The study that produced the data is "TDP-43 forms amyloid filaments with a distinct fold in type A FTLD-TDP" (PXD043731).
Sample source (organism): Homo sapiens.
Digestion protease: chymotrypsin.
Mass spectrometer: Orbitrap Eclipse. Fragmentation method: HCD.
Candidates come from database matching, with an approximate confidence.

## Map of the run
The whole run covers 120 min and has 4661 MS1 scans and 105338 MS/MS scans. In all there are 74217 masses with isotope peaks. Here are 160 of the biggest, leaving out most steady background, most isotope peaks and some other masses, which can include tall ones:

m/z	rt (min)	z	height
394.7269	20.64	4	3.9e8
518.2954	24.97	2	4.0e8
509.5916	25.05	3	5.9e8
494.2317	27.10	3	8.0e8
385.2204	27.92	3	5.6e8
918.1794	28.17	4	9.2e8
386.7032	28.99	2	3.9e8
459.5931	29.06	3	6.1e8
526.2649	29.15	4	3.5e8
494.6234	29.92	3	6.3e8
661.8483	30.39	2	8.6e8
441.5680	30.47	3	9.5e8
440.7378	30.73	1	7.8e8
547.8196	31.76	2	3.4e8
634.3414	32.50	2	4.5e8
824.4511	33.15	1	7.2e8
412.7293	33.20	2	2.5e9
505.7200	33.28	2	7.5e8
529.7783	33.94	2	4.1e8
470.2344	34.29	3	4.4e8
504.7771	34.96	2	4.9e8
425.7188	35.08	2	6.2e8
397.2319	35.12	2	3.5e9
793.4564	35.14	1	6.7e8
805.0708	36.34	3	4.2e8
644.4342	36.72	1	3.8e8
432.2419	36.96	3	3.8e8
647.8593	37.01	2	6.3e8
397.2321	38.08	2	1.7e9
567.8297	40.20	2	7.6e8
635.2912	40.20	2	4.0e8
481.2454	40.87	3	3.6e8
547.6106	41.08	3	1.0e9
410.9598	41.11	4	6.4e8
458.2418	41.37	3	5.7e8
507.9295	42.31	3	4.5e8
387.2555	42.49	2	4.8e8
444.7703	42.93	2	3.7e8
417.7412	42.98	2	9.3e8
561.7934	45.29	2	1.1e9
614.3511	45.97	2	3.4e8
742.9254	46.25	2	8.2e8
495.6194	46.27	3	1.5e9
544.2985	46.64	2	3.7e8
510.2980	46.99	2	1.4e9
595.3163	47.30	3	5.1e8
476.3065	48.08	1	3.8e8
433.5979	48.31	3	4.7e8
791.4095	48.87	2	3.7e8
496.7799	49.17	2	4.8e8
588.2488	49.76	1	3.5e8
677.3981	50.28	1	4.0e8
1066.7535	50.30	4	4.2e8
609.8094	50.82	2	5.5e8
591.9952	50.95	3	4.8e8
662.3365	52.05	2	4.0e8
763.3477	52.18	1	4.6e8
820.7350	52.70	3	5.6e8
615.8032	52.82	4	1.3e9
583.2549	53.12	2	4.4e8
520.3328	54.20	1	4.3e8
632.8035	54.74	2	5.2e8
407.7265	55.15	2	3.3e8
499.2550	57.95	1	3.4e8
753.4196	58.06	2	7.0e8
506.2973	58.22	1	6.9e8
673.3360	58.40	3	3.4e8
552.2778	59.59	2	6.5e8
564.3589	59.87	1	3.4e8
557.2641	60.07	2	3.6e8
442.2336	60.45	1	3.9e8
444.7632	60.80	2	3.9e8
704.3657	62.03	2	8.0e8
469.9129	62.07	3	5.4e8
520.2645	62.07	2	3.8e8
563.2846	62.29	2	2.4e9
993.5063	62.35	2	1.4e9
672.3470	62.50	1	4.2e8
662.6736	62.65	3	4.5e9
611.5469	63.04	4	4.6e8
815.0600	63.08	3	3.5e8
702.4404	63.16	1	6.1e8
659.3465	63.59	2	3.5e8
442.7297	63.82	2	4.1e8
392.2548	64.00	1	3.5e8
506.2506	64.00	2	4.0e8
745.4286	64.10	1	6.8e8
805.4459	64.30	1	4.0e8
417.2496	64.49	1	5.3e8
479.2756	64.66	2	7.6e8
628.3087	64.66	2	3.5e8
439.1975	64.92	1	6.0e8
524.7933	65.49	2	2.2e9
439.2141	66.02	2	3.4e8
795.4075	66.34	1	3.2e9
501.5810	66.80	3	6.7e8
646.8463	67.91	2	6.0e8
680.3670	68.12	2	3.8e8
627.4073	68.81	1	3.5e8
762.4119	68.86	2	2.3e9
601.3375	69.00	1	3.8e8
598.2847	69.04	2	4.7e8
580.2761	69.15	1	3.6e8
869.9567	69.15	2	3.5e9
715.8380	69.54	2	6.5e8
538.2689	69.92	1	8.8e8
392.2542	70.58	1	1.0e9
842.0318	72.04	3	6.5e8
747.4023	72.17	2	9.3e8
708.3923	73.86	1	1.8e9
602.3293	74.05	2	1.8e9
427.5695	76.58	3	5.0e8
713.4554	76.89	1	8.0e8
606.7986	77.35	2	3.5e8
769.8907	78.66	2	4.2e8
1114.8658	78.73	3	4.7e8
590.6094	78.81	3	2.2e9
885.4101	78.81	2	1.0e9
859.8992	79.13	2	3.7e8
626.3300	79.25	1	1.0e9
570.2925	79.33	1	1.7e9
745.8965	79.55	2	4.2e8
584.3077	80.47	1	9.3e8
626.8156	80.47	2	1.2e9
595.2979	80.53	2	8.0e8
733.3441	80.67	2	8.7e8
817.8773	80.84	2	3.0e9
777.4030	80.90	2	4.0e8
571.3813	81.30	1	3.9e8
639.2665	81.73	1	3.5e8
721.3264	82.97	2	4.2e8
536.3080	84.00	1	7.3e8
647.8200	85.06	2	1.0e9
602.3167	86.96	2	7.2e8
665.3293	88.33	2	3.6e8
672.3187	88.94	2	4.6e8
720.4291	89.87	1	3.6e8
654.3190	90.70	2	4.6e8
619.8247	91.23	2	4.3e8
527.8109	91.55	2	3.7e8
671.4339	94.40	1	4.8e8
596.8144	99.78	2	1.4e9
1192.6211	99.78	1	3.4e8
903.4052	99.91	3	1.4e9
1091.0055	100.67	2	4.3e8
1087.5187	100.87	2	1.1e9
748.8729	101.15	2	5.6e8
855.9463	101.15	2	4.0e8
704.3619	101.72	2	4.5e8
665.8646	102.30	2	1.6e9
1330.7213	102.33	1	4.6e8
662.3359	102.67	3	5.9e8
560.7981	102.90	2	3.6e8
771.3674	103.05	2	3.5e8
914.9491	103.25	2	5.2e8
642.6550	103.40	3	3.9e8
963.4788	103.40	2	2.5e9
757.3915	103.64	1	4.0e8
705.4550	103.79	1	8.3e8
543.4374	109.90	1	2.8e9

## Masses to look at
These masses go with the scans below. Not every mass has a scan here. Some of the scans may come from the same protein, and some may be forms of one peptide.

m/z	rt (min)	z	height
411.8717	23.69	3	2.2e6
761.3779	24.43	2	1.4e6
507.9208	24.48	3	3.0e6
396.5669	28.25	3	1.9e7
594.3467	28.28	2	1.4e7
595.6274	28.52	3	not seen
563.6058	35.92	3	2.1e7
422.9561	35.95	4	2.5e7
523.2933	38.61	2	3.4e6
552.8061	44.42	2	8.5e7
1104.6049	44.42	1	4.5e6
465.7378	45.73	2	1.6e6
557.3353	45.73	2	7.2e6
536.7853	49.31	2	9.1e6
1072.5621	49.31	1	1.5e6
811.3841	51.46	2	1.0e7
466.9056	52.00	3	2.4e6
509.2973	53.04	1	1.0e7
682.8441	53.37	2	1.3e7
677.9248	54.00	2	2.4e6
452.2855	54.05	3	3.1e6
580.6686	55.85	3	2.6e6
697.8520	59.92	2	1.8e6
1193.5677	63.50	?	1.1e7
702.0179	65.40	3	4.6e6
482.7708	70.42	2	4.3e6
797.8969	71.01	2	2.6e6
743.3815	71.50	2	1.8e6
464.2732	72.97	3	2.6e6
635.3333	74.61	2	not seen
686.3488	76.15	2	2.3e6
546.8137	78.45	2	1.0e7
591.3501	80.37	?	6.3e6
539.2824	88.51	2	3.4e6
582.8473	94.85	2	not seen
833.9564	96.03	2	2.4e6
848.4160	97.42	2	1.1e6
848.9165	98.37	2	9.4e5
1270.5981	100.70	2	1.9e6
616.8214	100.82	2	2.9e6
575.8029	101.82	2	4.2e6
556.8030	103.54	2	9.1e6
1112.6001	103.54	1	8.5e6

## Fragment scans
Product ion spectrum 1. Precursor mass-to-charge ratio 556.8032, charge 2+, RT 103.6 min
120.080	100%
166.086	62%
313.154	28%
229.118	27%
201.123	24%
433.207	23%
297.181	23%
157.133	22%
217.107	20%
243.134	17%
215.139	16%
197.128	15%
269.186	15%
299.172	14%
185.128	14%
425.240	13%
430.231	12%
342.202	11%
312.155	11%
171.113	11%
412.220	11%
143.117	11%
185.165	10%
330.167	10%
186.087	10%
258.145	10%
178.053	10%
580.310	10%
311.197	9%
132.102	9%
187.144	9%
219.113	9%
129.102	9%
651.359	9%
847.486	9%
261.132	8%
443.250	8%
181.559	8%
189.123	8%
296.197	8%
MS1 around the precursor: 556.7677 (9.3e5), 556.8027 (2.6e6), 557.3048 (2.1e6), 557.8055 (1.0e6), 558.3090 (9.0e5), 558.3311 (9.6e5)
Candidate sequences:
1. AISSAISVAFF - high, 90%
Source protein: Voltage-gated monoatomic cation channel TMEM109 (TMEM109, Q9BVC6)
Annotation:
m/z 120.080: Imm-F
m/z 157.133: a2+
m/z 166.086: y1+
m/z 185.128: b2+
m/z 258.145: int SVA
m/z 313.154: y2+
m/z 412.220: b5-H2O+
m/z 430.231: b5+

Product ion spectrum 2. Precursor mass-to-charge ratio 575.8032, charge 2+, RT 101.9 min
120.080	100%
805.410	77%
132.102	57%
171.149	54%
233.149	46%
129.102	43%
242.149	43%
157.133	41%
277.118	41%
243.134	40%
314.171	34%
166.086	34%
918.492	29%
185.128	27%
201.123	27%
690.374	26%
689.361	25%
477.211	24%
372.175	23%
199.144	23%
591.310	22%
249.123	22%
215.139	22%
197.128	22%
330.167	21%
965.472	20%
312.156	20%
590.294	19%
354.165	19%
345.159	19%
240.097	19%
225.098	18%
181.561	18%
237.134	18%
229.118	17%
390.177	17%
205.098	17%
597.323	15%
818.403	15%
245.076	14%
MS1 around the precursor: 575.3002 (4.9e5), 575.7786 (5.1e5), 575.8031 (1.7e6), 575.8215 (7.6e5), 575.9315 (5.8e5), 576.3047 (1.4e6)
Candidate sequences:
1. VVDLTSFEQL - moderate, 65%
2. none of these - very low, 35%
Source protein: Cancer-related nucleoside-triphosphatase (NTPCR, Q9BSD7), if the peptide is right
Annotation:
m/z 120.080: Imm-F
m/z 132.102: y1+
m/z 171.149: a2+
m/z 199.144: b2+
m/z 242.149: y2-H2O+
m/z 243.134: y2-NH3+
m/z 312.156: int DLT-H2O
m/z 314.171: b3+
m/z 330.167: int DLT
m/z 372.175: y3-NH3+
m/z 597.323: b6-H2O+

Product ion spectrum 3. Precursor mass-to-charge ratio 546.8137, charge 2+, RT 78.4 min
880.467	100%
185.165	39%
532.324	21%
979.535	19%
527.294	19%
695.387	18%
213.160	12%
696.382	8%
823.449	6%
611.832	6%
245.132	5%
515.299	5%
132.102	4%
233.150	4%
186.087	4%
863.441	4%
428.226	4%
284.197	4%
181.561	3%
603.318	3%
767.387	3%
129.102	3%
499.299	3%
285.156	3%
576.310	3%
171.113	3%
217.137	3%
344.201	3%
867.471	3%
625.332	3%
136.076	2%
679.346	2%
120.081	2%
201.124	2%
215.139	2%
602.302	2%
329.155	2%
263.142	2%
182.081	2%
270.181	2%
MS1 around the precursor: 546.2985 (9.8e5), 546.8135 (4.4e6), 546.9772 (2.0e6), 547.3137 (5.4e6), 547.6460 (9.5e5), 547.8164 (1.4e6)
Candidate sequences:
1. IVGQYPRFL - very high, 99%
Source protein: Exportin-1 (XPO1, O14980)
Annotation:
m/z 120.081: Imm-F
m/z 132.102: y1+
m/z 136.076: Imm-Y
m/z 185.165: a2+
m/z 186.087: int GQ
m/z 213.160: b2+
m/z 270.181: b3+
m/z 285.156: int VGQ
m/z 515.299: y4-NH3+
m/z 532.324: y4+
m/z 695.387: y5+
m/z 823.449: y6+
m/z 863.441: y7-NH3+
m/z 880.467: y7+
m/z 979.535: y8+

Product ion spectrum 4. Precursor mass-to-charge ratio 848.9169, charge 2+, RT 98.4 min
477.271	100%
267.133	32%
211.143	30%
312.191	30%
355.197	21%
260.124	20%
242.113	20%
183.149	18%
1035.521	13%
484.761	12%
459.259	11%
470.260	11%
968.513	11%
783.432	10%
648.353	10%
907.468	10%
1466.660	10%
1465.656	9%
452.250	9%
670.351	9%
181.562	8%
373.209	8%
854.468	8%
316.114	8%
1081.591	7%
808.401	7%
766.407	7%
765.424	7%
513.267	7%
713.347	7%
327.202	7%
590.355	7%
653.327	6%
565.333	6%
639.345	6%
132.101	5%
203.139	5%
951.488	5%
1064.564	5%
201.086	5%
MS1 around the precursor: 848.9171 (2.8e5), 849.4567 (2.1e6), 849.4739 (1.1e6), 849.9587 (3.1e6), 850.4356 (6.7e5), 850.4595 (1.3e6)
Candidate sequences:
1. RVFEEFVQGDEEVL as its M+1 isotope - high, 90%
Source protein: Inositol-trisphosphate 3-kinase A (ITPKA, P23677)
Annotation:
m/z 132.101: y1+
m/z 808.401: b6+
m/z 907.468: b7+
m/z 1035.521: b8+
m/z 1465.656: b12+
m/z 1466.660: b12+ M+1

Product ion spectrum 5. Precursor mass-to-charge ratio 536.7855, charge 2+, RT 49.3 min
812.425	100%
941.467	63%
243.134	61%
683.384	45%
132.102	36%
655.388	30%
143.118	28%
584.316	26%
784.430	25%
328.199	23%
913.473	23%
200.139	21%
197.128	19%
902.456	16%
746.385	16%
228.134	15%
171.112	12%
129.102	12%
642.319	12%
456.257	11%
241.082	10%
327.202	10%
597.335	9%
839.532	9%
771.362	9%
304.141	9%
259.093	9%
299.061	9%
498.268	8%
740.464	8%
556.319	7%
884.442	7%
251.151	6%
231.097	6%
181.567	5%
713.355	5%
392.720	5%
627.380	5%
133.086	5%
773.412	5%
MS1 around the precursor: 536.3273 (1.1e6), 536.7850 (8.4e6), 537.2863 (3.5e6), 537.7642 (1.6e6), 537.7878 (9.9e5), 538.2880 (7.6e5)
Candidate sequences:
1. GLERQVEEL - very high, 99%
Source protein: Voltage-gated monoatomic cation channel TMEM109 (TMEM109, Q9BVC6)
Annotation:
m/z 132.102: y1+
m/z 143.118: a2+
m/z 171.112: b2+
m/z 200.139: int QV-CO
m/z 228.134: int QV
m/z 231.097: int EE-CO
m/z 241.082: int EE-H2O
m/z 243.134: y2-H2O+
m/z 259.093: int EE
m/z 456.257: b4+
m/z 556.319: a5+
m/z 584.316: b5+
m/z 655.388: a6+
m/z 683.384: b6+
m/z 773.412: y6+
m/z 784.430: a7+
m/z 812.425: b7+
m/z 884.442: y7-H2O+
m/z 902.456: y7+
m/z 913.473: a8+
m/z 941.467: b8+

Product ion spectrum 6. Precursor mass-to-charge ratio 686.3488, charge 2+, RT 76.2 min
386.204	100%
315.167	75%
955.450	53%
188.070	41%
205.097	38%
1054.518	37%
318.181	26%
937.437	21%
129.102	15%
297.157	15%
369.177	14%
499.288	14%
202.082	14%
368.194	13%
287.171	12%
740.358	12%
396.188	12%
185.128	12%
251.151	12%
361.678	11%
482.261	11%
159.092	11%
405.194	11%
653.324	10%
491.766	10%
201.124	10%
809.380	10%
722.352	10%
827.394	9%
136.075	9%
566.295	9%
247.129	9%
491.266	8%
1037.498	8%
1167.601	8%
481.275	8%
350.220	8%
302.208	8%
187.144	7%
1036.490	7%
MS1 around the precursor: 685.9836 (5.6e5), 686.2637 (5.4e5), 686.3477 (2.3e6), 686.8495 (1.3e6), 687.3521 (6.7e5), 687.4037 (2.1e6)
Candidate sequences:
1. HLVSESSSQVLW - very high, 99%
Source protein: Voltage-gated monoatomic cation channel TMEM109 (TMEM109, Q9BVC6)
Annotation:
m/z 159.092: Imm-W
m/z 205.097: y1+
m/z 251.151: b2+
m/z 297.157: int SQV-H2O
m/z 315.167: int SQV
m/z 318.181: y2+
m/z 350.220: b3+
m/z 361.678: b7-H2O++
m/z 405.194: b8-H2O++
m/z 566.295: b5+
m/z 653.324: b6+
m/z 722.352: b7-H2O+
m/z 740.358: b7+
m/z 809.380: b8-H2O+
m/z 827.394: b8+
m/z 937.437: b9-H2O+
m/z 955.450: b9+
m/z 1037.498: b10-NH3+
m/z 1054.518: b10+
m/z 1167.601: b11+

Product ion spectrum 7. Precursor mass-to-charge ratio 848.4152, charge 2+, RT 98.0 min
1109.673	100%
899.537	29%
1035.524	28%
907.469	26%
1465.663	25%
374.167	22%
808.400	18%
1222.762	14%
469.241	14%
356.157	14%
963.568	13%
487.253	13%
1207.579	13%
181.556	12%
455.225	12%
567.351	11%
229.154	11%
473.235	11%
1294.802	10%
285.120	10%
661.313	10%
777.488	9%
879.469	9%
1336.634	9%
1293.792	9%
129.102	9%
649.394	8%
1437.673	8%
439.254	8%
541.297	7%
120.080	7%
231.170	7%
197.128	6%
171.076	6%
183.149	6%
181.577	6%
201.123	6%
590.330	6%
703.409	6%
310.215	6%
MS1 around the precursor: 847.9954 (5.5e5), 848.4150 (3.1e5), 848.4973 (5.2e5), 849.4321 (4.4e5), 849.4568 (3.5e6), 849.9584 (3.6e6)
Candidate sequences:
1. RVFEEFVQGDEEVL - high, 90%
Source protein: Inositol-trisphosphate 3-kinase A (ITPKA, P23677)
Annotation:
m/z 120.080: Imm-F
m/z 231.170: y2+
m/z 661.313: y6+
m/z 808.400: b6+
m/z 879.469: a7+
m/z 907.469: b7+
m/z 1035.524: b8+
m/z 1207.579: b10+
m/z 1336.634: b11+
m/z 1437.673: a12+
m/z 1465.663: b12+

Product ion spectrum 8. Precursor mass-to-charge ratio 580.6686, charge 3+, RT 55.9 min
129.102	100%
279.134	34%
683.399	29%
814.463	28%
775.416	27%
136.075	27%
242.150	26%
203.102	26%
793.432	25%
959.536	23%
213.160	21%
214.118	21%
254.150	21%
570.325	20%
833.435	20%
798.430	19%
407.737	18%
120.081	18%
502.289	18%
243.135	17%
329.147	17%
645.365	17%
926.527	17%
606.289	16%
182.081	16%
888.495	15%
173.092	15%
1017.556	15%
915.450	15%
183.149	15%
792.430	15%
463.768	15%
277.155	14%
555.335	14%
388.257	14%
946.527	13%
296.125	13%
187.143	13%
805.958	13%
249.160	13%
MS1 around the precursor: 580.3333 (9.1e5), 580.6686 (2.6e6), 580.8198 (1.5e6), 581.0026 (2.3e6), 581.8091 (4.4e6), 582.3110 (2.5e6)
Candidate sequences:
1. KNVDILKDPETVKQL - high, 90%
Source protein: Exportin-1 (XPO1, O14980)
Annotation:
m/z 242.150: y2-H2O+
m/z 243.135: y2-NH3+
m/z 277.155: b5-NH3++
m/z 329.147: int NVD
m/z 388.257: y3+
m/z 407.737: y7++
m/z 463.768: b8++
m/z 570.325: b5+
m/z 683.399: b6+
m/z 814.463: y7+
m/z 926.527: b8+

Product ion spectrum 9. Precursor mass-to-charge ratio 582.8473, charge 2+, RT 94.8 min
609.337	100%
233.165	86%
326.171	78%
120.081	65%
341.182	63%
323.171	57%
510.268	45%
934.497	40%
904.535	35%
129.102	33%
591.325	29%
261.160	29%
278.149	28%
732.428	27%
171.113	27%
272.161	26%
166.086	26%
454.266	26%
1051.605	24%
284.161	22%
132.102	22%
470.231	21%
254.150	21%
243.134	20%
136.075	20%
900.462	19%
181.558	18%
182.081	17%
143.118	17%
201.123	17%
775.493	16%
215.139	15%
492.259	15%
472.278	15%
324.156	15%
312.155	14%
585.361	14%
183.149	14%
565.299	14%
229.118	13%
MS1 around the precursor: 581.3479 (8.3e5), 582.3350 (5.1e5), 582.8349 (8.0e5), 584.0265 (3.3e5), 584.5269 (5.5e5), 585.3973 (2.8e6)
Candidate sequences:
1. IFETKLISTL - very high, 99%
Source protein: Exportin-1 (XPO1, O14980)
Annotation:
m/z 120.081: Imm-F
m/z 132.102: y1+
m/z 215.139: y2-H2O+
m/z 233.165: a2+
m/z 261.160: b2+
m/z 472.278: int ETKL
m/z 732.428: b6+
m/z 775.493: y7+
m/z 904.535: y8+
m/z 1051.605: y9+

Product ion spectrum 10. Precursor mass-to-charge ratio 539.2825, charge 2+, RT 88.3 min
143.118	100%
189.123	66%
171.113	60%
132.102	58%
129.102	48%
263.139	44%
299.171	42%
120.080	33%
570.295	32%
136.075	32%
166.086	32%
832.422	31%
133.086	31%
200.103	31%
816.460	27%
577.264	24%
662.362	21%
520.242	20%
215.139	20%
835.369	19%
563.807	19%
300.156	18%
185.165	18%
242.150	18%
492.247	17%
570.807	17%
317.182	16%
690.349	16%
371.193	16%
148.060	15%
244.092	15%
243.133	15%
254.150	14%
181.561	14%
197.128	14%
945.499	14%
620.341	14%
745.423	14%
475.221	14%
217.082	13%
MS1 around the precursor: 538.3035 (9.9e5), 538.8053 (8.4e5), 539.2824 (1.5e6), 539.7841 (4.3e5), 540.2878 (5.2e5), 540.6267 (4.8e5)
Candidate sequences:
1. GLAGDYLAQGL - very high, 99%
Source protein: Voltage-gated monoatomic cation channel TMEM109 (TMEM109, Q9BVC6)
Annotation:
m/z 132.102: y1+
m/z 136.075: Imm-Y
m/z 143.118: a2+
m/z 171.113: b2+
m/z 189.123: y2+
m/z 200.103: int AQ
m/z 242.150: b3+
m/z 244.092: int AGD
m/z 299.171: b4+
m/z 300.156: y3-NH3+
m/z 317.182: y3+
m/z 371.193: y4-NH3+
m/z 577.264: b6+
m/z 690.349: b7+

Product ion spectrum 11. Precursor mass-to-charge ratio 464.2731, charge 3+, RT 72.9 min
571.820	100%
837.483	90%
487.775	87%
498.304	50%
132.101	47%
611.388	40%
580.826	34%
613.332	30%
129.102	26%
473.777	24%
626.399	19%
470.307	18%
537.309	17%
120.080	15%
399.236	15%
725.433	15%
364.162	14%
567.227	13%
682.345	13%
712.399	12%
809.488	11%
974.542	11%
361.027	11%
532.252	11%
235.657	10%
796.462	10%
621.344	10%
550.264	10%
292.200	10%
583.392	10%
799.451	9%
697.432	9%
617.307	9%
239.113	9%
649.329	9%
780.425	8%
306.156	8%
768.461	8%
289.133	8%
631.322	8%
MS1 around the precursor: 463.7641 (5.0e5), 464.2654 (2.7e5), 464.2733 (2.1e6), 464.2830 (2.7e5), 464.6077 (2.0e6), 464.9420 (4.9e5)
Candidate sequences:
1. LREVLPEHVSVL - very high, 99%
Source protein: EPM2A-interacting protein 1 (EPM2AIP1, Q7L775)
Annotation:
m/z 132.101: y1+
m/z 364.162: int PEH
m/z 399.236: b3+
m/z 470.307: a4+
m/z 487.775: b8++
m/z 498.304: b4+
m/z 537.309: b9++
m/z 550.264: int PEHVS
m/z 571.820: b10-H2O++
m/z 580.826: b10++
m/z 583.392: a5+
m/z 611.388: b5+
m/z 649.329: int PEHVSV
m/z 780.425: y7+
m/z 809.488: a7+
m/z 837.483: b7+
m/z 974.542: b8+

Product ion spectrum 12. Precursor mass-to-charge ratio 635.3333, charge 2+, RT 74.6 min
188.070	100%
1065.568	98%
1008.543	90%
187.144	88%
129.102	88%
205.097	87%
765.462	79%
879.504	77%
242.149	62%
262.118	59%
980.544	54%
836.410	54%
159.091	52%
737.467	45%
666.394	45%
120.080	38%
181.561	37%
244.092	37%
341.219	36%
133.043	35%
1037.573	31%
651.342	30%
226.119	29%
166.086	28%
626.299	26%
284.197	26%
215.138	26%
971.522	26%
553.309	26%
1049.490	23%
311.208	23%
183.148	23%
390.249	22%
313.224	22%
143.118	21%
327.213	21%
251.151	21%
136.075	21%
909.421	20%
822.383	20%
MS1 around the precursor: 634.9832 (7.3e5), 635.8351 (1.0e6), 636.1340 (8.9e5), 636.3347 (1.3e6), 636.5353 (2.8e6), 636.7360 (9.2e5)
Candidate sequences:
1. GIRPELVNEGW - very high, 99%
Source protein: Lysine-specific demethylase 4B (KDM4B, O94953)
Annotation:
m/z 143.118: a2+
m/z 159.091: Imm-W
m/z 205.097: y1+
m/z 262.118: y2+
m/z 327.213: b3+
m/z 553.309: b5+
m/z 666.394: b6+
m/z 737.467: a7+
m/z 765.462: b7+
m/z 879.504: b8+
m/z 1008.543: b9+
m/z 1037.573: a10+
m/z 1065.568: b10+

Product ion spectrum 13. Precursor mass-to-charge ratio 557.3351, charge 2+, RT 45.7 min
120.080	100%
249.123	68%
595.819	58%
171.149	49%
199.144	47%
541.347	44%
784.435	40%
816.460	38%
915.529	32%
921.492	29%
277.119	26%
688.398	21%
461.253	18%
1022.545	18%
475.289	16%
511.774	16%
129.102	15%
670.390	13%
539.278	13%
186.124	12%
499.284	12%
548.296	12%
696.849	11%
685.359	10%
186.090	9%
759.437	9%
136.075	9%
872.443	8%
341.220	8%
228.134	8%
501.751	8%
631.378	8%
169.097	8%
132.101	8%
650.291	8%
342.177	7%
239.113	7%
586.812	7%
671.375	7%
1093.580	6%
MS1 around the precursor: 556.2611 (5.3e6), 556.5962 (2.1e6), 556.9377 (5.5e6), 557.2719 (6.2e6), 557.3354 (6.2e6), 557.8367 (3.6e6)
Candidate sequences:
1. VVVGAGGVGKSAL - very high, 99%
Source protein: GTPase KRas (KRAS, P01116) (or a close relative)
Annotation:
m/z 132.101: y1+
m/z 171.149: a2+
m/z 199.144: b2+
m/z 228.134: int VGA
m/z 475.289: y5+
m/z 499.284: y12-NH3++
m/z 631.378: y7+
m/z 670.390: y8-H2O+
m/z 671.375: y8-NH3+
m/z 688.398: y8+
m/z 759.437: y9+
m/z 816.460: y10+
m/z 915.529: y11+

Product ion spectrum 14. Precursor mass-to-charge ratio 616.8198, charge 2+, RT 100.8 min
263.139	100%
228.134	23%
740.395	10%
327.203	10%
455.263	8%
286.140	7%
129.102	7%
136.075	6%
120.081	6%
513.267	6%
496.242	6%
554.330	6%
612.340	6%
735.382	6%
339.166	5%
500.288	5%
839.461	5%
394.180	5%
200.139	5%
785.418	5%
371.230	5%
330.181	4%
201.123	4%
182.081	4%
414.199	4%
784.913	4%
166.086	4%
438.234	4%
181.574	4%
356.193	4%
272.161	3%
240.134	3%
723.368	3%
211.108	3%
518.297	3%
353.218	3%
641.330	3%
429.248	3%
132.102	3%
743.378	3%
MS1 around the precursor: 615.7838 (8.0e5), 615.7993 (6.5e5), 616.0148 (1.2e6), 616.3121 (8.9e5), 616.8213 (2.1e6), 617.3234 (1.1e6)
Candidate sequences:
1. VQVQVGEVMPF - very high, 99%
Source protein: Exportin-1 (XPO1, O14980)
Annotation:
m/z 120.081: Imm-F
m/z 166.086: y1+
m/z 200.139: a2+
m/z 211.108: b2-NH3+
m/z 228.134: b2+
m/z 263.139: y2+
m/z 286.140: int VGE
m/z 327.203: b3+
m/z 356.193: int QVQ
m/z 394.180: y3+
m/z 414.199: int QVGE
m/z 438.234: b4-NH3+
m/z 455.263: b4+
m/z 554.330: b5+
m/z 723.368: b7-NH3+
m/z 740.395: b7+
m/z 839.461: b8+

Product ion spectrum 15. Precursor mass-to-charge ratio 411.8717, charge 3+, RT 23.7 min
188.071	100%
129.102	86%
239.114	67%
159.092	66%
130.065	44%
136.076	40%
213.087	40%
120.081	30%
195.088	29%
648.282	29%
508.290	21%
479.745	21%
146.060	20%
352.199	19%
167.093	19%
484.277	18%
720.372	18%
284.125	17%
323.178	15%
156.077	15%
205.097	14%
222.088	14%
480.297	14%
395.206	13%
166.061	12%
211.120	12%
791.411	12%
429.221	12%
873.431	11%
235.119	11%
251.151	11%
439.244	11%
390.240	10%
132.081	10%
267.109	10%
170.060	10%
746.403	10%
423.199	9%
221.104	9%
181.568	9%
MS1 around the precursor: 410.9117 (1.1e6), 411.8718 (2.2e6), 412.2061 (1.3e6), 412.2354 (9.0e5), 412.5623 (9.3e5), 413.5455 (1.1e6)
Candidate sequences:
1. THLKEHPDAW - very high, 99%
Source protein: Exportin-1 (XPO1, O14980)
Annotation:
m/z 159.092: Imm-W
m/z 205.097: y1+
m/z 211.120: a2+
m/z 221.104: b2-H2O+
m/z 239.114: b2+
m/z 284.125: int PDA
m/z 352.199: b3+
m/z 395.206: int KEH
m/z 479.745: b8++
m/z 480.297: b4+
m/z 508.290: int HLKE
m/z 746.403: b6+

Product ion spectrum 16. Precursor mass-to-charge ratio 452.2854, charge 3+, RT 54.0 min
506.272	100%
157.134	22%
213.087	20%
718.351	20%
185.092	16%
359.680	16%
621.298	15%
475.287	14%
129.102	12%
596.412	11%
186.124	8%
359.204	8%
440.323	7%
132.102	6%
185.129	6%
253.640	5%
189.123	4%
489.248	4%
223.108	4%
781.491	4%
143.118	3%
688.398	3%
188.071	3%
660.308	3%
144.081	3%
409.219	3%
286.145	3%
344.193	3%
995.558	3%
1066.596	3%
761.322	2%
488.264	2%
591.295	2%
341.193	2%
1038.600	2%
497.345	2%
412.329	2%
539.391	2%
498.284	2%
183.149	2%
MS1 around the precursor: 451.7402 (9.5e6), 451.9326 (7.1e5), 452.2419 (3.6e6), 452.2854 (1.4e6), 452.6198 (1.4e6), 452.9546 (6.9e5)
Relative to scan 13, the neutral mass is about 241.18 Da heavier. The peaks in common include scan 13's y1+, y5+ and y8+. Shifted by that mass: scan 13's b2+ to 440.323 (b4+ here).
Candidate sequences:
1. KLVVVGAGGVGKSAL - high, 90%
Source protein: GTPase KRas (KRAS, P01116) (or a close relative)
Annotation:
m/z 132.102: y1+
m/z 412.329: a4+
m/z 440.323: b4+
m/z 475.287: y5+
m/z 539.391: b5+
m/z 596.412: b6+
m/z 688.398: y8+
m/z 781.491: b9+
Looks chimeric with: ALPDPSRF (2+, m/z 451.74): b2+ 185.129, y3+ 409.219, y4+ 506.272, y5+ 621.298, y6+ 718.351

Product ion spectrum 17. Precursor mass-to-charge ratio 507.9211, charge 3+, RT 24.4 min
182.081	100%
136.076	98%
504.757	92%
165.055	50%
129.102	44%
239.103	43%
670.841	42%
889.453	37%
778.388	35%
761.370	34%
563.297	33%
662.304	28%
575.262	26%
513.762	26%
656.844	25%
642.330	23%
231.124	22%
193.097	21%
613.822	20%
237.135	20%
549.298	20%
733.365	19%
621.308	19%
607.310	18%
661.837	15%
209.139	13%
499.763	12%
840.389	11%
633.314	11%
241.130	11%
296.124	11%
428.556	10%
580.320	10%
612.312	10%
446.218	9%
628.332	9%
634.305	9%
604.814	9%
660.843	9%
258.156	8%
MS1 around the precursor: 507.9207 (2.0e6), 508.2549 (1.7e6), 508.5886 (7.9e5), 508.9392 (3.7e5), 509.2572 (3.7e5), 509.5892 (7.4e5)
Candidate sequences:
1. TRMGESVKHVTGGY - very high, 99%
Source protein: Sorting nexin-30 (SNX30, Q5VWJ9)
Annotation:
m/z 136.076: Imm-Y
m/z 182.081: y1+
m/z 209.139: int HV-CO
m/z 237.135: int HV
m/z 239.103: y2+
m/z 241.130: b2-NH3+
m/z 258.156: b2+
m/z 296.124: y3+
m/z 446.218: b4+
m/z 504.757: b9-H2O++
m/z 513.762: b9++
m/z 563.297: b10++
m/z 575.262: b5+
m/z 604.814: b11-H2O++
m/z 613.822: b11++
m/z 642.330: b12++
m/z 661.837: b13-H2O++
m/z 670.841: b13++
m/z 889.453: b8+

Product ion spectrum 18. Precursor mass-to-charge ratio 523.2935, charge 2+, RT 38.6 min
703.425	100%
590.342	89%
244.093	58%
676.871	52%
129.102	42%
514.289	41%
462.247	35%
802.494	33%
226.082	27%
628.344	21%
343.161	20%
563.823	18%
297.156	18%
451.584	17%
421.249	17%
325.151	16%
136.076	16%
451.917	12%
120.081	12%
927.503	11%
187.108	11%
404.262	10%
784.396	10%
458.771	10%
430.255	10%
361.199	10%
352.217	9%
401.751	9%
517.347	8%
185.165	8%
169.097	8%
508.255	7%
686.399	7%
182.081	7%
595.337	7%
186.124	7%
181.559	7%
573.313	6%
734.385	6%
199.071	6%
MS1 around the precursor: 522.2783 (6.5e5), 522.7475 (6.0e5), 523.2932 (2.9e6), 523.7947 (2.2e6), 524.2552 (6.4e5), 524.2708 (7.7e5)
Candidate sequences:
1. ENVIKTRW - very high, 99%
Source protein: Exportin-1 (XPO1, O14980)
Annotation:
m/z 226.082: b2-H2O+
m/z 244.093: b2+
m/z 325.151: b3-H2O+
m/z 343.161: b3+
m/z 352.217: y5++
m/z 361.199: y2+
m/z 401.751: y6++
m/z 421.249: b7++
m/z 458.771: y7++
m/z 462.247: y3+
m/z 514.289: precursor-H2O++
m/z 573.313: y4-NH3+
m/z 590.342: y4+
m/z 686.399: y5-NH3+
m/z 703.425: y5+
m/z 802.494: y6+

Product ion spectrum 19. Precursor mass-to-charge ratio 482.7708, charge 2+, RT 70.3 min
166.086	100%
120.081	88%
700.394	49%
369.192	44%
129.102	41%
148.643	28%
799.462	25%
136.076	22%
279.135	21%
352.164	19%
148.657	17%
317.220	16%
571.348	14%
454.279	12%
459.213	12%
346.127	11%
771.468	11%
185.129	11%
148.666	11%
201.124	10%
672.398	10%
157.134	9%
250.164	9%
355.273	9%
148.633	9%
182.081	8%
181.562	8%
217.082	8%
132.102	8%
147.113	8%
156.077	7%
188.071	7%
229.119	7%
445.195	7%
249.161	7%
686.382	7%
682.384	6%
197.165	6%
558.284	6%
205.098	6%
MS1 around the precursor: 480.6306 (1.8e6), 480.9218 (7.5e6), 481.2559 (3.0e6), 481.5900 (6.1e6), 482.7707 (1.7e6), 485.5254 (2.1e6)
Candidate sequences:
1. KLLSEEVF - very high, 98%
Source protein: Exportin-1 (XPO1, O14980)
Annotation:
m/z 120.081: Imm-F
m/z 166.086: y1+
m/z 201.124: int LS
m/z 217.082: int SE
m/z 229.119: int EV
m/z 346.127: int SEE
m/z 355.273: b3+
m/z 445.195: int SEEV
m/z 459.213: int LSEE
m/z 571.348: b5+
m/z 672.398: a6+
m/z 682.384: b6-H2O+
m/z 700.394: b6+
m/z 771.468: a7+
m/z 799.462: b7+

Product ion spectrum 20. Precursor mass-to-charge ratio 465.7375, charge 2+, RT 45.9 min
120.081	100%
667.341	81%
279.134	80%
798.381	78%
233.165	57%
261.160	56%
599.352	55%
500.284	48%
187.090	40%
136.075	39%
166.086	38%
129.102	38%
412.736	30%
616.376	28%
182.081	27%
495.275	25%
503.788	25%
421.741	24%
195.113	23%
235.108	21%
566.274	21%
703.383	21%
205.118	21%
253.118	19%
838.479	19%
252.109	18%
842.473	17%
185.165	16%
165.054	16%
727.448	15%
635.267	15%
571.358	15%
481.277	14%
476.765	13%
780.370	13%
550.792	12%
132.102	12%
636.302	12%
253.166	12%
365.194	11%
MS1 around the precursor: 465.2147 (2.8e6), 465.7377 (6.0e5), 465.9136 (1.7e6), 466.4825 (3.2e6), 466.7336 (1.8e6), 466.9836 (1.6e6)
Candidate sequences:
1. NHLAAELY - high, 90%
Source protein: Exportin-1 (XPO1, O14980)
Annotation:
m/z 136.075: Imm-Y
m/z 182.081: y1+
m/z 252.109: b2+
m/z 365.194: b3+
m/z 566.274: y5+
m/z 636.302: b6+

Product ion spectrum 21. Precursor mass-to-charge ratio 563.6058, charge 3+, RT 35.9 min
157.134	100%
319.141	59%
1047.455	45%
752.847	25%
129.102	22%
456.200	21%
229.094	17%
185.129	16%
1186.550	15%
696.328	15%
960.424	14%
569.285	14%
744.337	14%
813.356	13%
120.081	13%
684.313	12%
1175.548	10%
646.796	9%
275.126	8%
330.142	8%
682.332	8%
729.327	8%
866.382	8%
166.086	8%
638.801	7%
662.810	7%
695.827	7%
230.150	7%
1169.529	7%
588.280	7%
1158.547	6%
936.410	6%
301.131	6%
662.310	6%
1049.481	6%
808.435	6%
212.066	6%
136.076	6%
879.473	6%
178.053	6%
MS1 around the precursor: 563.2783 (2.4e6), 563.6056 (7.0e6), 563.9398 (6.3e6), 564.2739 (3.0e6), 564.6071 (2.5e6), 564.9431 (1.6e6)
Candidate sequences:
1. AINNTKSFEDIHHY - very high, 99%
Source protein: GTPase KRas (KRAS, P01116)
Annotation:
m/z 120.081: Imm-F
m/z 136.076: Imm-Y
m/z 157.134: a2+
m/z 185.129: b2+
m/z 229.094: int NN
m/z 230.150: int TK
m/z 275.126: int HH
m/z 301.131: y2-H2O+
m/z 319.141: y2+
m/z 330.142: int NNT
m/z 456.200: y3+
m/z 569.285: y4+
m/z 588.280: y9++
m/z 638.801: y10++
m/z 684.313: y5+
m/z 695.827: y11++
m/z 744.337: y12-NH3++
m/z 752.847: y12++
m/z 813.356: y6+
m/z 960.424: y7+
m/z 1047.455: y8+
m/z 1175.548: y9+

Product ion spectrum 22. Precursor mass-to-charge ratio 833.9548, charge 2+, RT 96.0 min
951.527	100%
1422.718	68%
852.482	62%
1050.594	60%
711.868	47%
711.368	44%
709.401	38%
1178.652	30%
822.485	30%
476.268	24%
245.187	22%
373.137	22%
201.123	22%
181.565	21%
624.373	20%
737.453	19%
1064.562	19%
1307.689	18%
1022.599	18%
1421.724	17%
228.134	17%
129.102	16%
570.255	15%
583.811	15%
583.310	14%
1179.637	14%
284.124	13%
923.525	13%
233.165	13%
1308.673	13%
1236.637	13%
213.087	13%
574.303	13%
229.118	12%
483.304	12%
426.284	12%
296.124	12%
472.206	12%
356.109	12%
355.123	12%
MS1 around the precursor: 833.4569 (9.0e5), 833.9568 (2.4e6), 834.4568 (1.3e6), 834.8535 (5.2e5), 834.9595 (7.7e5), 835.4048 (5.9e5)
Candidate sequences:
1. IRGVGPELEVQEDLL - very high, 99%
Source protein: EPM2A-interacting protein 1 (EPM2AIP1, Q7L775)
Annotation:
m/z 201.123: int EV-CO
m/z 228.134: int VQ
m/z 229.118: int EV
m/z 245.187: y2+
m/z 284.124: int GPE
m/z 355.123: int QED-H2O
m/z 373.137: int QED
m/z 426.284: b4+
m/z 472.206: int VQED
m/z 476.268: b9++
m/z 483.304: b5+
m/z 709.401: b7+
m/z 711.868: b13++
m/z 822.485: b8+
m/z 951.527: b9+
m/z 1022.599: a10+
m/z 1050.594: b10+
m/z 1178.652: b11+
m/z 1307.689: b12+
m/z 1422.718: b13+
Looks chimeric with: KPADVILDPDTANAIL (2+, m/z 833.46): b6+ 624.373, b7+ 737.453, b8+ 852.482, b10+ 1064.562, b14+ 1421.724

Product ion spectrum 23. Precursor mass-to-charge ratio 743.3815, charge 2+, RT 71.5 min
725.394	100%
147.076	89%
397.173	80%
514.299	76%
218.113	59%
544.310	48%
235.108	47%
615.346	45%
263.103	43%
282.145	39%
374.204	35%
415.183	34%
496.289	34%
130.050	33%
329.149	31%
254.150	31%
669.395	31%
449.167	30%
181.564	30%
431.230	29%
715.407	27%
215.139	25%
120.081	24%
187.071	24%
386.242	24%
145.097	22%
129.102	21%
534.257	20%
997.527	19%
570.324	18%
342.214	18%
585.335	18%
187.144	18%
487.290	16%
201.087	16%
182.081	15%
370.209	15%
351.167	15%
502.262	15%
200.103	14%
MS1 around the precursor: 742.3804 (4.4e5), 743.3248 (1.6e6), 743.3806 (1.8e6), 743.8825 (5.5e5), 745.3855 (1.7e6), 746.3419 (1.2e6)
Candidate sequences:
1. TLLQNVAQEEAAAQ - high, 90%
Source protein: Exportin-1 (XPO1, O14980)
Annotation:
m/z 130.050: y1-NH3+
m/z 147.076: y1+
m/z 187.144: a2+
m/z 200.103: y2-H2O+
m/z 201.087: y2-NH3+
m/z 215.139: b2+
m/z 218.113: y2+
m/z 570.324: b5+
m/z 669.395: b6+
m/z 997.527: b9+

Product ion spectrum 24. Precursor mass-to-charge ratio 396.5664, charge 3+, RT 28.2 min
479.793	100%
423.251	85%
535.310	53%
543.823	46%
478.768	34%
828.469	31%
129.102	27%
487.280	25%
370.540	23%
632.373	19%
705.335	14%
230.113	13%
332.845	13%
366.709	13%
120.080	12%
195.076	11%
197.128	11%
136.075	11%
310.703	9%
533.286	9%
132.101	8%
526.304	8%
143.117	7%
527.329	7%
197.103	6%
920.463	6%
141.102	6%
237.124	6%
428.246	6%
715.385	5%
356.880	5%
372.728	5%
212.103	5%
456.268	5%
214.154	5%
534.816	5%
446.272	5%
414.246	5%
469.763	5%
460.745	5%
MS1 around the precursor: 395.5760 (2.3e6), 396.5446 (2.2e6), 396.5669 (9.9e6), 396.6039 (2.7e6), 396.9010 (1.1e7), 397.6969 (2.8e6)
Candidate sequences:
1. TQIGRSVRGTL - very high, 99%
Source protein: Voltage-gated monoatomic cation channel TMEM109 (TMEM109, Q9BVC6)
Annotation:
m/z 132.101: y1+
m/z 212.103: b2-H2O+
m/z 230.113: b2+
m/z 414.246: y8-H2O++
m/z 423.251: y8++
m/z 446.272: y4+
m/z 469.763: b9-NH3++
m/z 479.793: y9++
m/z 527.329: y5-H2O+
m/z 534.816: y10-H2O++
m/z 535.310: y10-NH3++
m/z 543.823: y10++
m/z 632.373: y6+
m/z 828.469: y8-NH3+

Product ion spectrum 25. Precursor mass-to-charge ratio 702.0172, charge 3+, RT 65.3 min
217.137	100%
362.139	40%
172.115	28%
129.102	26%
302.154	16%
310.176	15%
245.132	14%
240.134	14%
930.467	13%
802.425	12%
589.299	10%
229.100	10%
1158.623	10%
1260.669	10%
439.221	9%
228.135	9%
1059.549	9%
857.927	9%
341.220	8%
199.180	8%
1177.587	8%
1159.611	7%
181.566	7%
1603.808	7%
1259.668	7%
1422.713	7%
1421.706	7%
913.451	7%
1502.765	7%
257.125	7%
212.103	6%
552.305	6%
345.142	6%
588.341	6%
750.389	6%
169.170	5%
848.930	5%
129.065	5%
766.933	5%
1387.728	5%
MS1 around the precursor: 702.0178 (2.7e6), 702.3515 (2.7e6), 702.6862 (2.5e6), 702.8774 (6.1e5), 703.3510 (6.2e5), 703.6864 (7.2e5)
Candidate sequences:
1. MIGAQTDQTVQEHLIEKY - very high, 99%
Source protein: Exportin-1 (XPO1, O14980)
Annotation:
m/z 129.065: int GA
m/z 217.137: a2+
m/z 228.135: int VQ
m/z 245.132: b2+
m/z 257.125: int GAQ
m/z 302.154: b3+
m/z 310.176: y2+
m/z 345.142: int QTD
m/z 439.221: y3+
m/z 552.305: y4+
m/z 857.927: y14-NH3++
m/z 930.467: y16++
m/z 1059.549: y8+
m/z 1158.623: y9+
m/z 1259.668: y10+
m/z 1260.669: y10+ M+1
m/z 1387.728: y11+
m/z 1502.765: y12+
m/z 1603.808: y13+

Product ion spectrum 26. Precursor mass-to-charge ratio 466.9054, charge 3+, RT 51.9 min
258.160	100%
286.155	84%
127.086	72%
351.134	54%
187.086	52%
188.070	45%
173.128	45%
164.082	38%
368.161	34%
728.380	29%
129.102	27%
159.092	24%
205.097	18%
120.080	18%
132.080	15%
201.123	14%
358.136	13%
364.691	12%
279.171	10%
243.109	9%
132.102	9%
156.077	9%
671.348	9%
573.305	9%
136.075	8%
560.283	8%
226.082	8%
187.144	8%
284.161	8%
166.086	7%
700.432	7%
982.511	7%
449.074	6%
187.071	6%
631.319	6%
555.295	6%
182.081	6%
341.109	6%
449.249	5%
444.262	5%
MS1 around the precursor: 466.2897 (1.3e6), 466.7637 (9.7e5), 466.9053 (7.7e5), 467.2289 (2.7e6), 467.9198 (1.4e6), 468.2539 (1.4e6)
Candidate sequences:
1. SLNQDIPAFKEH - high, 90%
Source protein: Exportin-1 (XPO1, O14980)
Annotation:
m/z 120.080: Imm-F
m/z 156.077: y1+
m/z 173.128: a2+
m/z 201.123: b2+
m/z 364.691: y6++
m/z 560.283: y4+
m/z 631.319: y5+
m/z 728.380: y6+

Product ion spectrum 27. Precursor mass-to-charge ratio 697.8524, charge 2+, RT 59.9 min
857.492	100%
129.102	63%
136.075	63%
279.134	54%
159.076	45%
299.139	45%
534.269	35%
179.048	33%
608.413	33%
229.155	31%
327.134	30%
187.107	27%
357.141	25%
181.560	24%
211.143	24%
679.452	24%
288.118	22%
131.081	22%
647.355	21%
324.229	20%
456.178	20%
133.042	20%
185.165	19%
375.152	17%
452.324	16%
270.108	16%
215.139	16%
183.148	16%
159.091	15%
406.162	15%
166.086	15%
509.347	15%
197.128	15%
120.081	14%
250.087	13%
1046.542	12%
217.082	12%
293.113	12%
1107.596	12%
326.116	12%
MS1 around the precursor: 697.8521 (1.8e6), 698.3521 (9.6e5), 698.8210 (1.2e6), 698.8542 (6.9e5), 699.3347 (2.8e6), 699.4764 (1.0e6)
Candidate sequences:
1. SAESYPIIKGVAC[Carbamidomethyl] - very high, 99%
Source protein: EPM2A-interacting protein 1 (EPM2AIP1, Q7L775)
Annotation:
m/z 131.081: a2+
m/z 133.042: Imm-C(cam)
m/z 136.075: Imm-Y
m/z 159.076: b2+
m/z 179.048: y1+
m/z 183.148: int PI-CO
m/z 211.143: int PI
m/z 217.082: int ES
m/z 250.087: y2+
m/z 270.108: b3-H2O+
m/z 288.118: b3+
m/z 324.229: int PII
m/z 357.141: b4-H2O+
m/z 375.152: b4+
m/z 452.324: int PIIK
m/z 509.347: int PIIKG
m/z 534.269: y5+
m/z 608.413: int PIIKGV
m/z 647.355: y6+
m/z 857.492: y8+
m/z 1046.542: b10+
m/z 1107.596: y10+

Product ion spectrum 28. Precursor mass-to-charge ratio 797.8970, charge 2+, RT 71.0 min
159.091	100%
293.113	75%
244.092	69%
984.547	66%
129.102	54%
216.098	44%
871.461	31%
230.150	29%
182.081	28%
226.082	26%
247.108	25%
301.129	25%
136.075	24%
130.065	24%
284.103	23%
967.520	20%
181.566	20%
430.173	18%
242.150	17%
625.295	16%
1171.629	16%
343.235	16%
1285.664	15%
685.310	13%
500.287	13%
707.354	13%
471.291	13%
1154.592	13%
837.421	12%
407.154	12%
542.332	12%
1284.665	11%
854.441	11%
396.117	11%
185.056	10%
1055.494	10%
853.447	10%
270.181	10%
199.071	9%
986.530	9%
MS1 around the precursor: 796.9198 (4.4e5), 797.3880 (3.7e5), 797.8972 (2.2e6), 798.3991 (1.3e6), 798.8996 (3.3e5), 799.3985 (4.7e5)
Candidate sequences:
1. TKLQANTNLWNEY - very high, 99%
Source protein: EPM2A-interacting protein 1 (EPM2AIP1, Q7L775)
Annotation:
m/z 136.075: Imm-Y
m/z 159.091: Imm-W
m/z 182.081: y1+
m/z 216.098: int NT
m/z 226.082: int NE-H2O
m/z 230.150: b2+
m/z 242.150: int LQ
m/z 244.092: int NE
m/z 293.113: y2-H2O+
m/z 301.129: int WN
m/z 343.235: b3+
m/z 407.154: y3-H2O+
m/z 430.173: int WNE
m/z 471.291: b4+
m/z 542.332: b5+
m/z 707.354: b12++
m/z 853.447: b8-H2O+
m/z 854.441: b8-NH3+
m/z 871.461: b8+
m/z 967.520: b9-NH3+
m/z 984.547: b9+
m/z 1284.665: b11+
m/z 1285.664: b11+ M+1

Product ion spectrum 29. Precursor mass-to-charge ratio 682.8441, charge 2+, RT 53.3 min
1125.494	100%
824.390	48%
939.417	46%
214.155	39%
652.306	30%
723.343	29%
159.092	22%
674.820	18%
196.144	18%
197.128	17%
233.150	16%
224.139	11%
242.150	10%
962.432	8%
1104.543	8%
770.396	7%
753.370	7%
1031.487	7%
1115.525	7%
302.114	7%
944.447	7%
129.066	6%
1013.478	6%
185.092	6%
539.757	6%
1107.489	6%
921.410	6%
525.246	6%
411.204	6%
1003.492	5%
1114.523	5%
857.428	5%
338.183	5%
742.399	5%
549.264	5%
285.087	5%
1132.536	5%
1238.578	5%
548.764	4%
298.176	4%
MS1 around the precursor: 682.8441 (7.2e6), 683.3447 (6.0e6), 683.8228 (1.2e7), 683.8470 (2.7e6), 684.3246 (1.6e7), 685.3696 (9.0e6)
Candidate sequences:
1. QWREGISSSTTL - high, 90%
Source protein: Inositol-trisphosphate 3-kinase A (ITPKA, P23677)
Annotation:
m/z 159.092: Imm-W
m/z 233.150: y2+
m/z 742.399: a6+
m/z 753.370: b6-NH3+
m/z 770.396: b6+
m/z 857.428: b7+
m/z 944.447: b8+
m/z 1003.492: a9+
m/z 1013.478: b9-H2O+
m/z 1031.487: b9+
m/z 1104.543: a10+
m/z 1114.523: b10-H2O+
m/z 1115.525: b10-NH3+
m/z 1132.536: b10+

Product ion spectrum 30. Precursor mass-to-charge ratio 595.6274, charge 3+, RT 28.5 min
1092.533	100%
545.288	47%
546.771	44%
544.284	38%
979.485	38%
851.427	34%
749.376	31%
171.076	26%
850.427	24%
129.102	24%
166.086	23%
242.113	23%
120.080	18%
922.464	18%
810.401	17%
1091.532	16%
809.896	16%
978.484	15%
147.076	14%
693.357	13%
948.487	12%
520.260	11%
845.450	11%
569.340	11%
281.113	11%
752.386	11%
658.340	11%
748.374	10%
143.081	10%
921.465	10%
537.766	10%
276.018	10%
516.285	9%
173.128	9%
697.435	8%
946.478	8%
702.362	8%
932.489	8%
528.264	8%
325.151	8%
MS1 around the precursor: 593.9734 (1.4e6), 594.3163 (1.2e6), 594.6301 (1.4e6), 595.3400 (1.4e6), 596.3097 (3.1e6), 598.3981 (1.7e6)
Candidate sequences:
1. RIEGIKKADGSC[Carbamidomethyl]STDF as its M+1 isotope - high, 90%
Source protein: Inositol-trisphosphate 3-kinase A (ITPKA, P23677)
Annotation:
m/z 120.080: Imm-F
m/z 166.086: y1+
m/z 281.113: y2+
m/z 569.340: b5+
m/z 658.340: b12++
m/z 697.435: b6+
m/z 752.386: b14++
m/z 809.896: b15++
m/z 810.401: b15++ M+1

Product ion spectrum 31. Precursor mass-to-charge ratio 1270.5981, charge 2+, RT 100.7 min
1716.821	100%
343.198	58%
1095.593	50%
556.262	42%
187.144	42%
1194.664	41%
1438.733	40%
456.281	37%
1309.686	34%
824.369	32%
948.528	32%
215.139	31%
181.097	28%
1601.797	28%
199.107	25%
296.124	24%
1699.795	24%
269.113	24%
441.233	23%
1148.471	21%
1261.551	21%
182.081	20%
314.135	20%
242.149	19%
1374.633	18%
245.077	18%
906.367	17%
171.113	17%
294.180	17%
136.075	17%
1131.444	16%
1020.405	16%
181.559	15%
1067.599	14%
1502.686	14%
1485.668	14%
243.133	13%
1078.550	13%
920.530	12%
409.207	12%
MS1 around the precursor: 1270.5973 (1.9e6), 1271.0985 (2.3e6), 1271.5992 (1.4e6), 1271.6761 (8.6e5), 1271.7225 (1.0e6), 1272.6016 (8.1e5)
Candidate sequences:
1. TIQLIQNHFVDEYDPTIEDSY - very high, 99%
Source protein: GTPase KRas (KRAS, P01116) (or a close relative)
Annotation:
m/z 136.075: Imm-Y
m/z 171.113: int PT-CO
m/z 181.097: int PT-H2O
m/z 182.081: y1+
m/z 187.144: a2+
m/z 199.107: int PT
m/z 215.139: b2+
m/z 242.149: int IQ
m/z 243.133: int IE
m/z 245.077: int DE
m/z 269.113: y2+
m/z 296.124: int DPT-H2O
m/z 314.135: int DPT
m/z 343.198: b3+
m/z 441.233: int PTIE
m/z 456.281: b4+
m/z 556.262: int PTIED
m/z 824.369: y7+
m/z 920.530: a8+
m/z 948.528: b8+
m/z 1067.599: a9+
m/z 1095.593: b9+
m/z 1194.664: b10+
m/z 1309.686: b11+
m/z 1438.733: b12+
m/z 1601.797: b13+
m/z 1699.795: b14-NH3+
m/z 1716.821: b14+

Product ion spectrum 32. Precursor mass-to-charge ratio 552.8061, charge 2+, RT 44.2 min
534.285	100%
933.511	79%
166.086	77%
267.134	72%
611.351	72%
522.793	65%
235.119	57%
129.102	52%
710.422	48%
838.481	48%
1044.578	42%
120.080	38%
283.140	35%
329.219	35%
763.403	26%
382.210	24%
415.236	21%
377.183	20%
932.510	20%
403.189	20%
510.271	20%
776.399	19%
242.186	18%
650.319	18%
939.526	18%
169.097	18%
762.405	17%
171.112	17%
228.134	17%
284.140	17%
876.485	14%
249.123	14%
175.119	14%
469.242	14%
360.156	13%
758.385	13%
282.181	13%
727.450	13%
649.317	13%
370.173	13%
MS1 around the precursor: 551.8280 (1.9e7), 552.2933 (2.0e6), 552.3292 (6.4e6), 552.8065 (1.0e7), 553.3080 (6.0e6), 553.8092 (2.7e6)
Candidate sequences:
1. KLSPGQVQTF - very high, 99%
Source protein: Voltage-gated monoatomic cation channel TMEM109 (TMEM109, Q9BVC6)
Annotation:
m/z 120.080: Imm-F
m/z 166.086: y1+
m/z 242.186: b2+
m/z 249.123: y2-H2O+
m/z 267.134: y2+
m/z 283.140: int PGQ
m/z 329.219: b3+
m/z 370.173: int SPGQ
m/z 377.183: y3-H2O+
m/z 382.210: int PGQV
m/z 510.271: int PGQVQ
m/z 611.351: b6+
m/z 710.422: b7+
m/z 758.385: y7-H2O+
m/z 776.399: y7+
m/z 838.481: b8+
m/z 939.526: b9+

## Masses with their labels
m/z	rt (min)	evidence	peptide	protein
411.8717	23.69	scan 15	THLKEHPDAW	XPO1
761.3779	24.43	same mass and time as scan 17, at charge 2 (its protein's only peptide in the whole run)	TRMGESVKHVTGGY	SNX30 (rests on one peptide)
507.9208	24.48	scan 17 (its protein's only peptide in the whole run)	TRMGESVKHVTGGY	SNX30 (rests on one peptide)
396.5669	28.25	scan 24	TQIGRSVRGTL	TMEM109
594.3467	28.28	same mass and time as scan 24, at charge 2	TQIGRSVRGTL	TMEM109
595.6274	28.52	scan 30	RIEGIKKADGSC[Carbamidomethyl]STDF as its M+1 isotope	ITPKA
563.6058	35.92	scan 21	AINNTKSFEDIHHY	KRAS
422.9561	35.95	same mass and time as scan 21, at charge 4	AINNTKSFEDIHHY	KRAS
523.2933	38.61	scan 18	ENVIKTRW	XPO1
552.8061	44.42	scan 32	KLSPGQVQTF	TMEM109
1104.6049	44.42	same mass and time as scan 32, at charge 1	KLSPGQVQTF	TMEM109
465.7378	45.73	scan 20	NHLAAELY	XPO1
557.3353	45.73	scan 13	VVVGAGGVGKSAL	KRAS (or a close relative)
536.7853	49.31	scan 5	GLERQVEEL	TMEM109
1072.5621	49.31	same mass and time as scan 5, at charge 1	GLERQVEEL	TMEM109
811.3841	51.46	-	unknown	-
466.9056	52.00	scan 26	SLNQDIPAFKEH	XPO1
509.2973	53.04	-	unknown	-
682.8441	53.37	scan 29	QWREGISSSTTL	ITPKA
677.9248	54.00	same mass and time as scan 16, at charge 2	KLVVVGAGGVGKSAL	KRAS (or a close relative)
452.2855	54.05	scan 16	KLVVVGAGGVGKSAL	KRAS (or a close relative)
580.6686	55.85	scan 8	KNVDILKDPETVKQL	XPO1
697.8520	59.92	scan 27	SAESYPIIKGVAC[Carbamidomethyl]	EPM2AIP1
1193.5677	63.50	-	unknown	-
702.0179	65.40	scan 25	MIGAQTDQTVQEHLIEKY	XPO1
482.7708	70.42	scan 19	KLLSEEVF	XPO1
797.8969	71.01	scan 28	TKLQANTNLWNEY	EPM2AIP1
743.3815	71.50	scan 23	TLLQNVAQEEAAAQ	XPO1
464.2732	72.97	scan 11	LREVLPEHVSVL	EPM2AIP1
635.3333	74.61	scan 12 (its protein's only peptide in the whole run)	GIRPELVNEGW	KDM4B (rests on one peptide)
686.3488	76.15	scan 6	HLVSESSSQVLW	TMEM109
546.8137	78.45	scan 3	IVGQYPRFL	XPO1
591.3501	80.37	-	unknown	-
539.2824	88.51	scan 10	GLAGDYLAQGL	TMEM109
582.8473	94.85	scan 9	IFETKLISTL	XPO1
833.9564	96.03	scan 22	IRGVGPELEVQEDLL	EPM2AIP1
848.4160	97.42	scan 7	RVFEEFVQGDEEVL	ITPKA
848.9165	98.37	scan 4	RVFEEFVQGDEEVL as its M+1 isotope	ITPKA
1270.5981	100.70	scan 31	TIQLIQNHFVDEYDPTIEDSY	KRAS (or a close relative)
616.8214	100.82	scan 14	VQVQVGEVMPF	XPO1
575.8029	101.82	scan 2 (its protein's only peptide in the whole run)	VVDLTSFEQL (uncertain)	NTPCR, if the peptide is right (rests on one peptide)
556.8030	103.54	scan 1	AISSAISVAFF	TMEM109
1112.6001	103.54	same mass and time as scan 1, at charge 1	AISSAISVAFF	TMEM109

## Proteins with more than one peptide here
- Scans 1, 5, 6, 10, 24 and 32: 6 peptides of Voltage-gated monoatomic cation channel TMEM109 (TMEM109, Q9BVC6). These scans cover residues 55-65, 75-97, 111-131 and 218-226 of its 243 residues.
- Scans 3, 8, 9, 14, 15, 18, 19, 20, 23, 25 and 26: 11 peptides of Exportin-1 (XPO1, O14980). These scans cover residues 51-60, 84-91, 172-179, 241-250, 374-381, 547-555, 600-610, 640-657, 674-688, 899-912 and 1003-1014 of its 1071 residues.
- Scans 4, 7, 29 and 30: 3 peptides of Inositol-trisphosphate 3-kinase A (ITPKA, P23677). These scans cover residues 317-328, 331-346 and 357-370 of its 461 residues.
- Scans 11, 22, 27 and 28: 4 peptides of EPM2A-interacting protein 1 (EPM2AIP1, Q7L775). These scans cover residues 129-140, 195-209, 508-520 and 533-545 of its 607 residues.
- Scans 13, 16, 21 and 31: 4 peptides of GTPase KRas (KRAS, P01116). These scans cover residues 5-40 and 83-96 of its 189 residues. 3 of the peptides could also come from a close relative.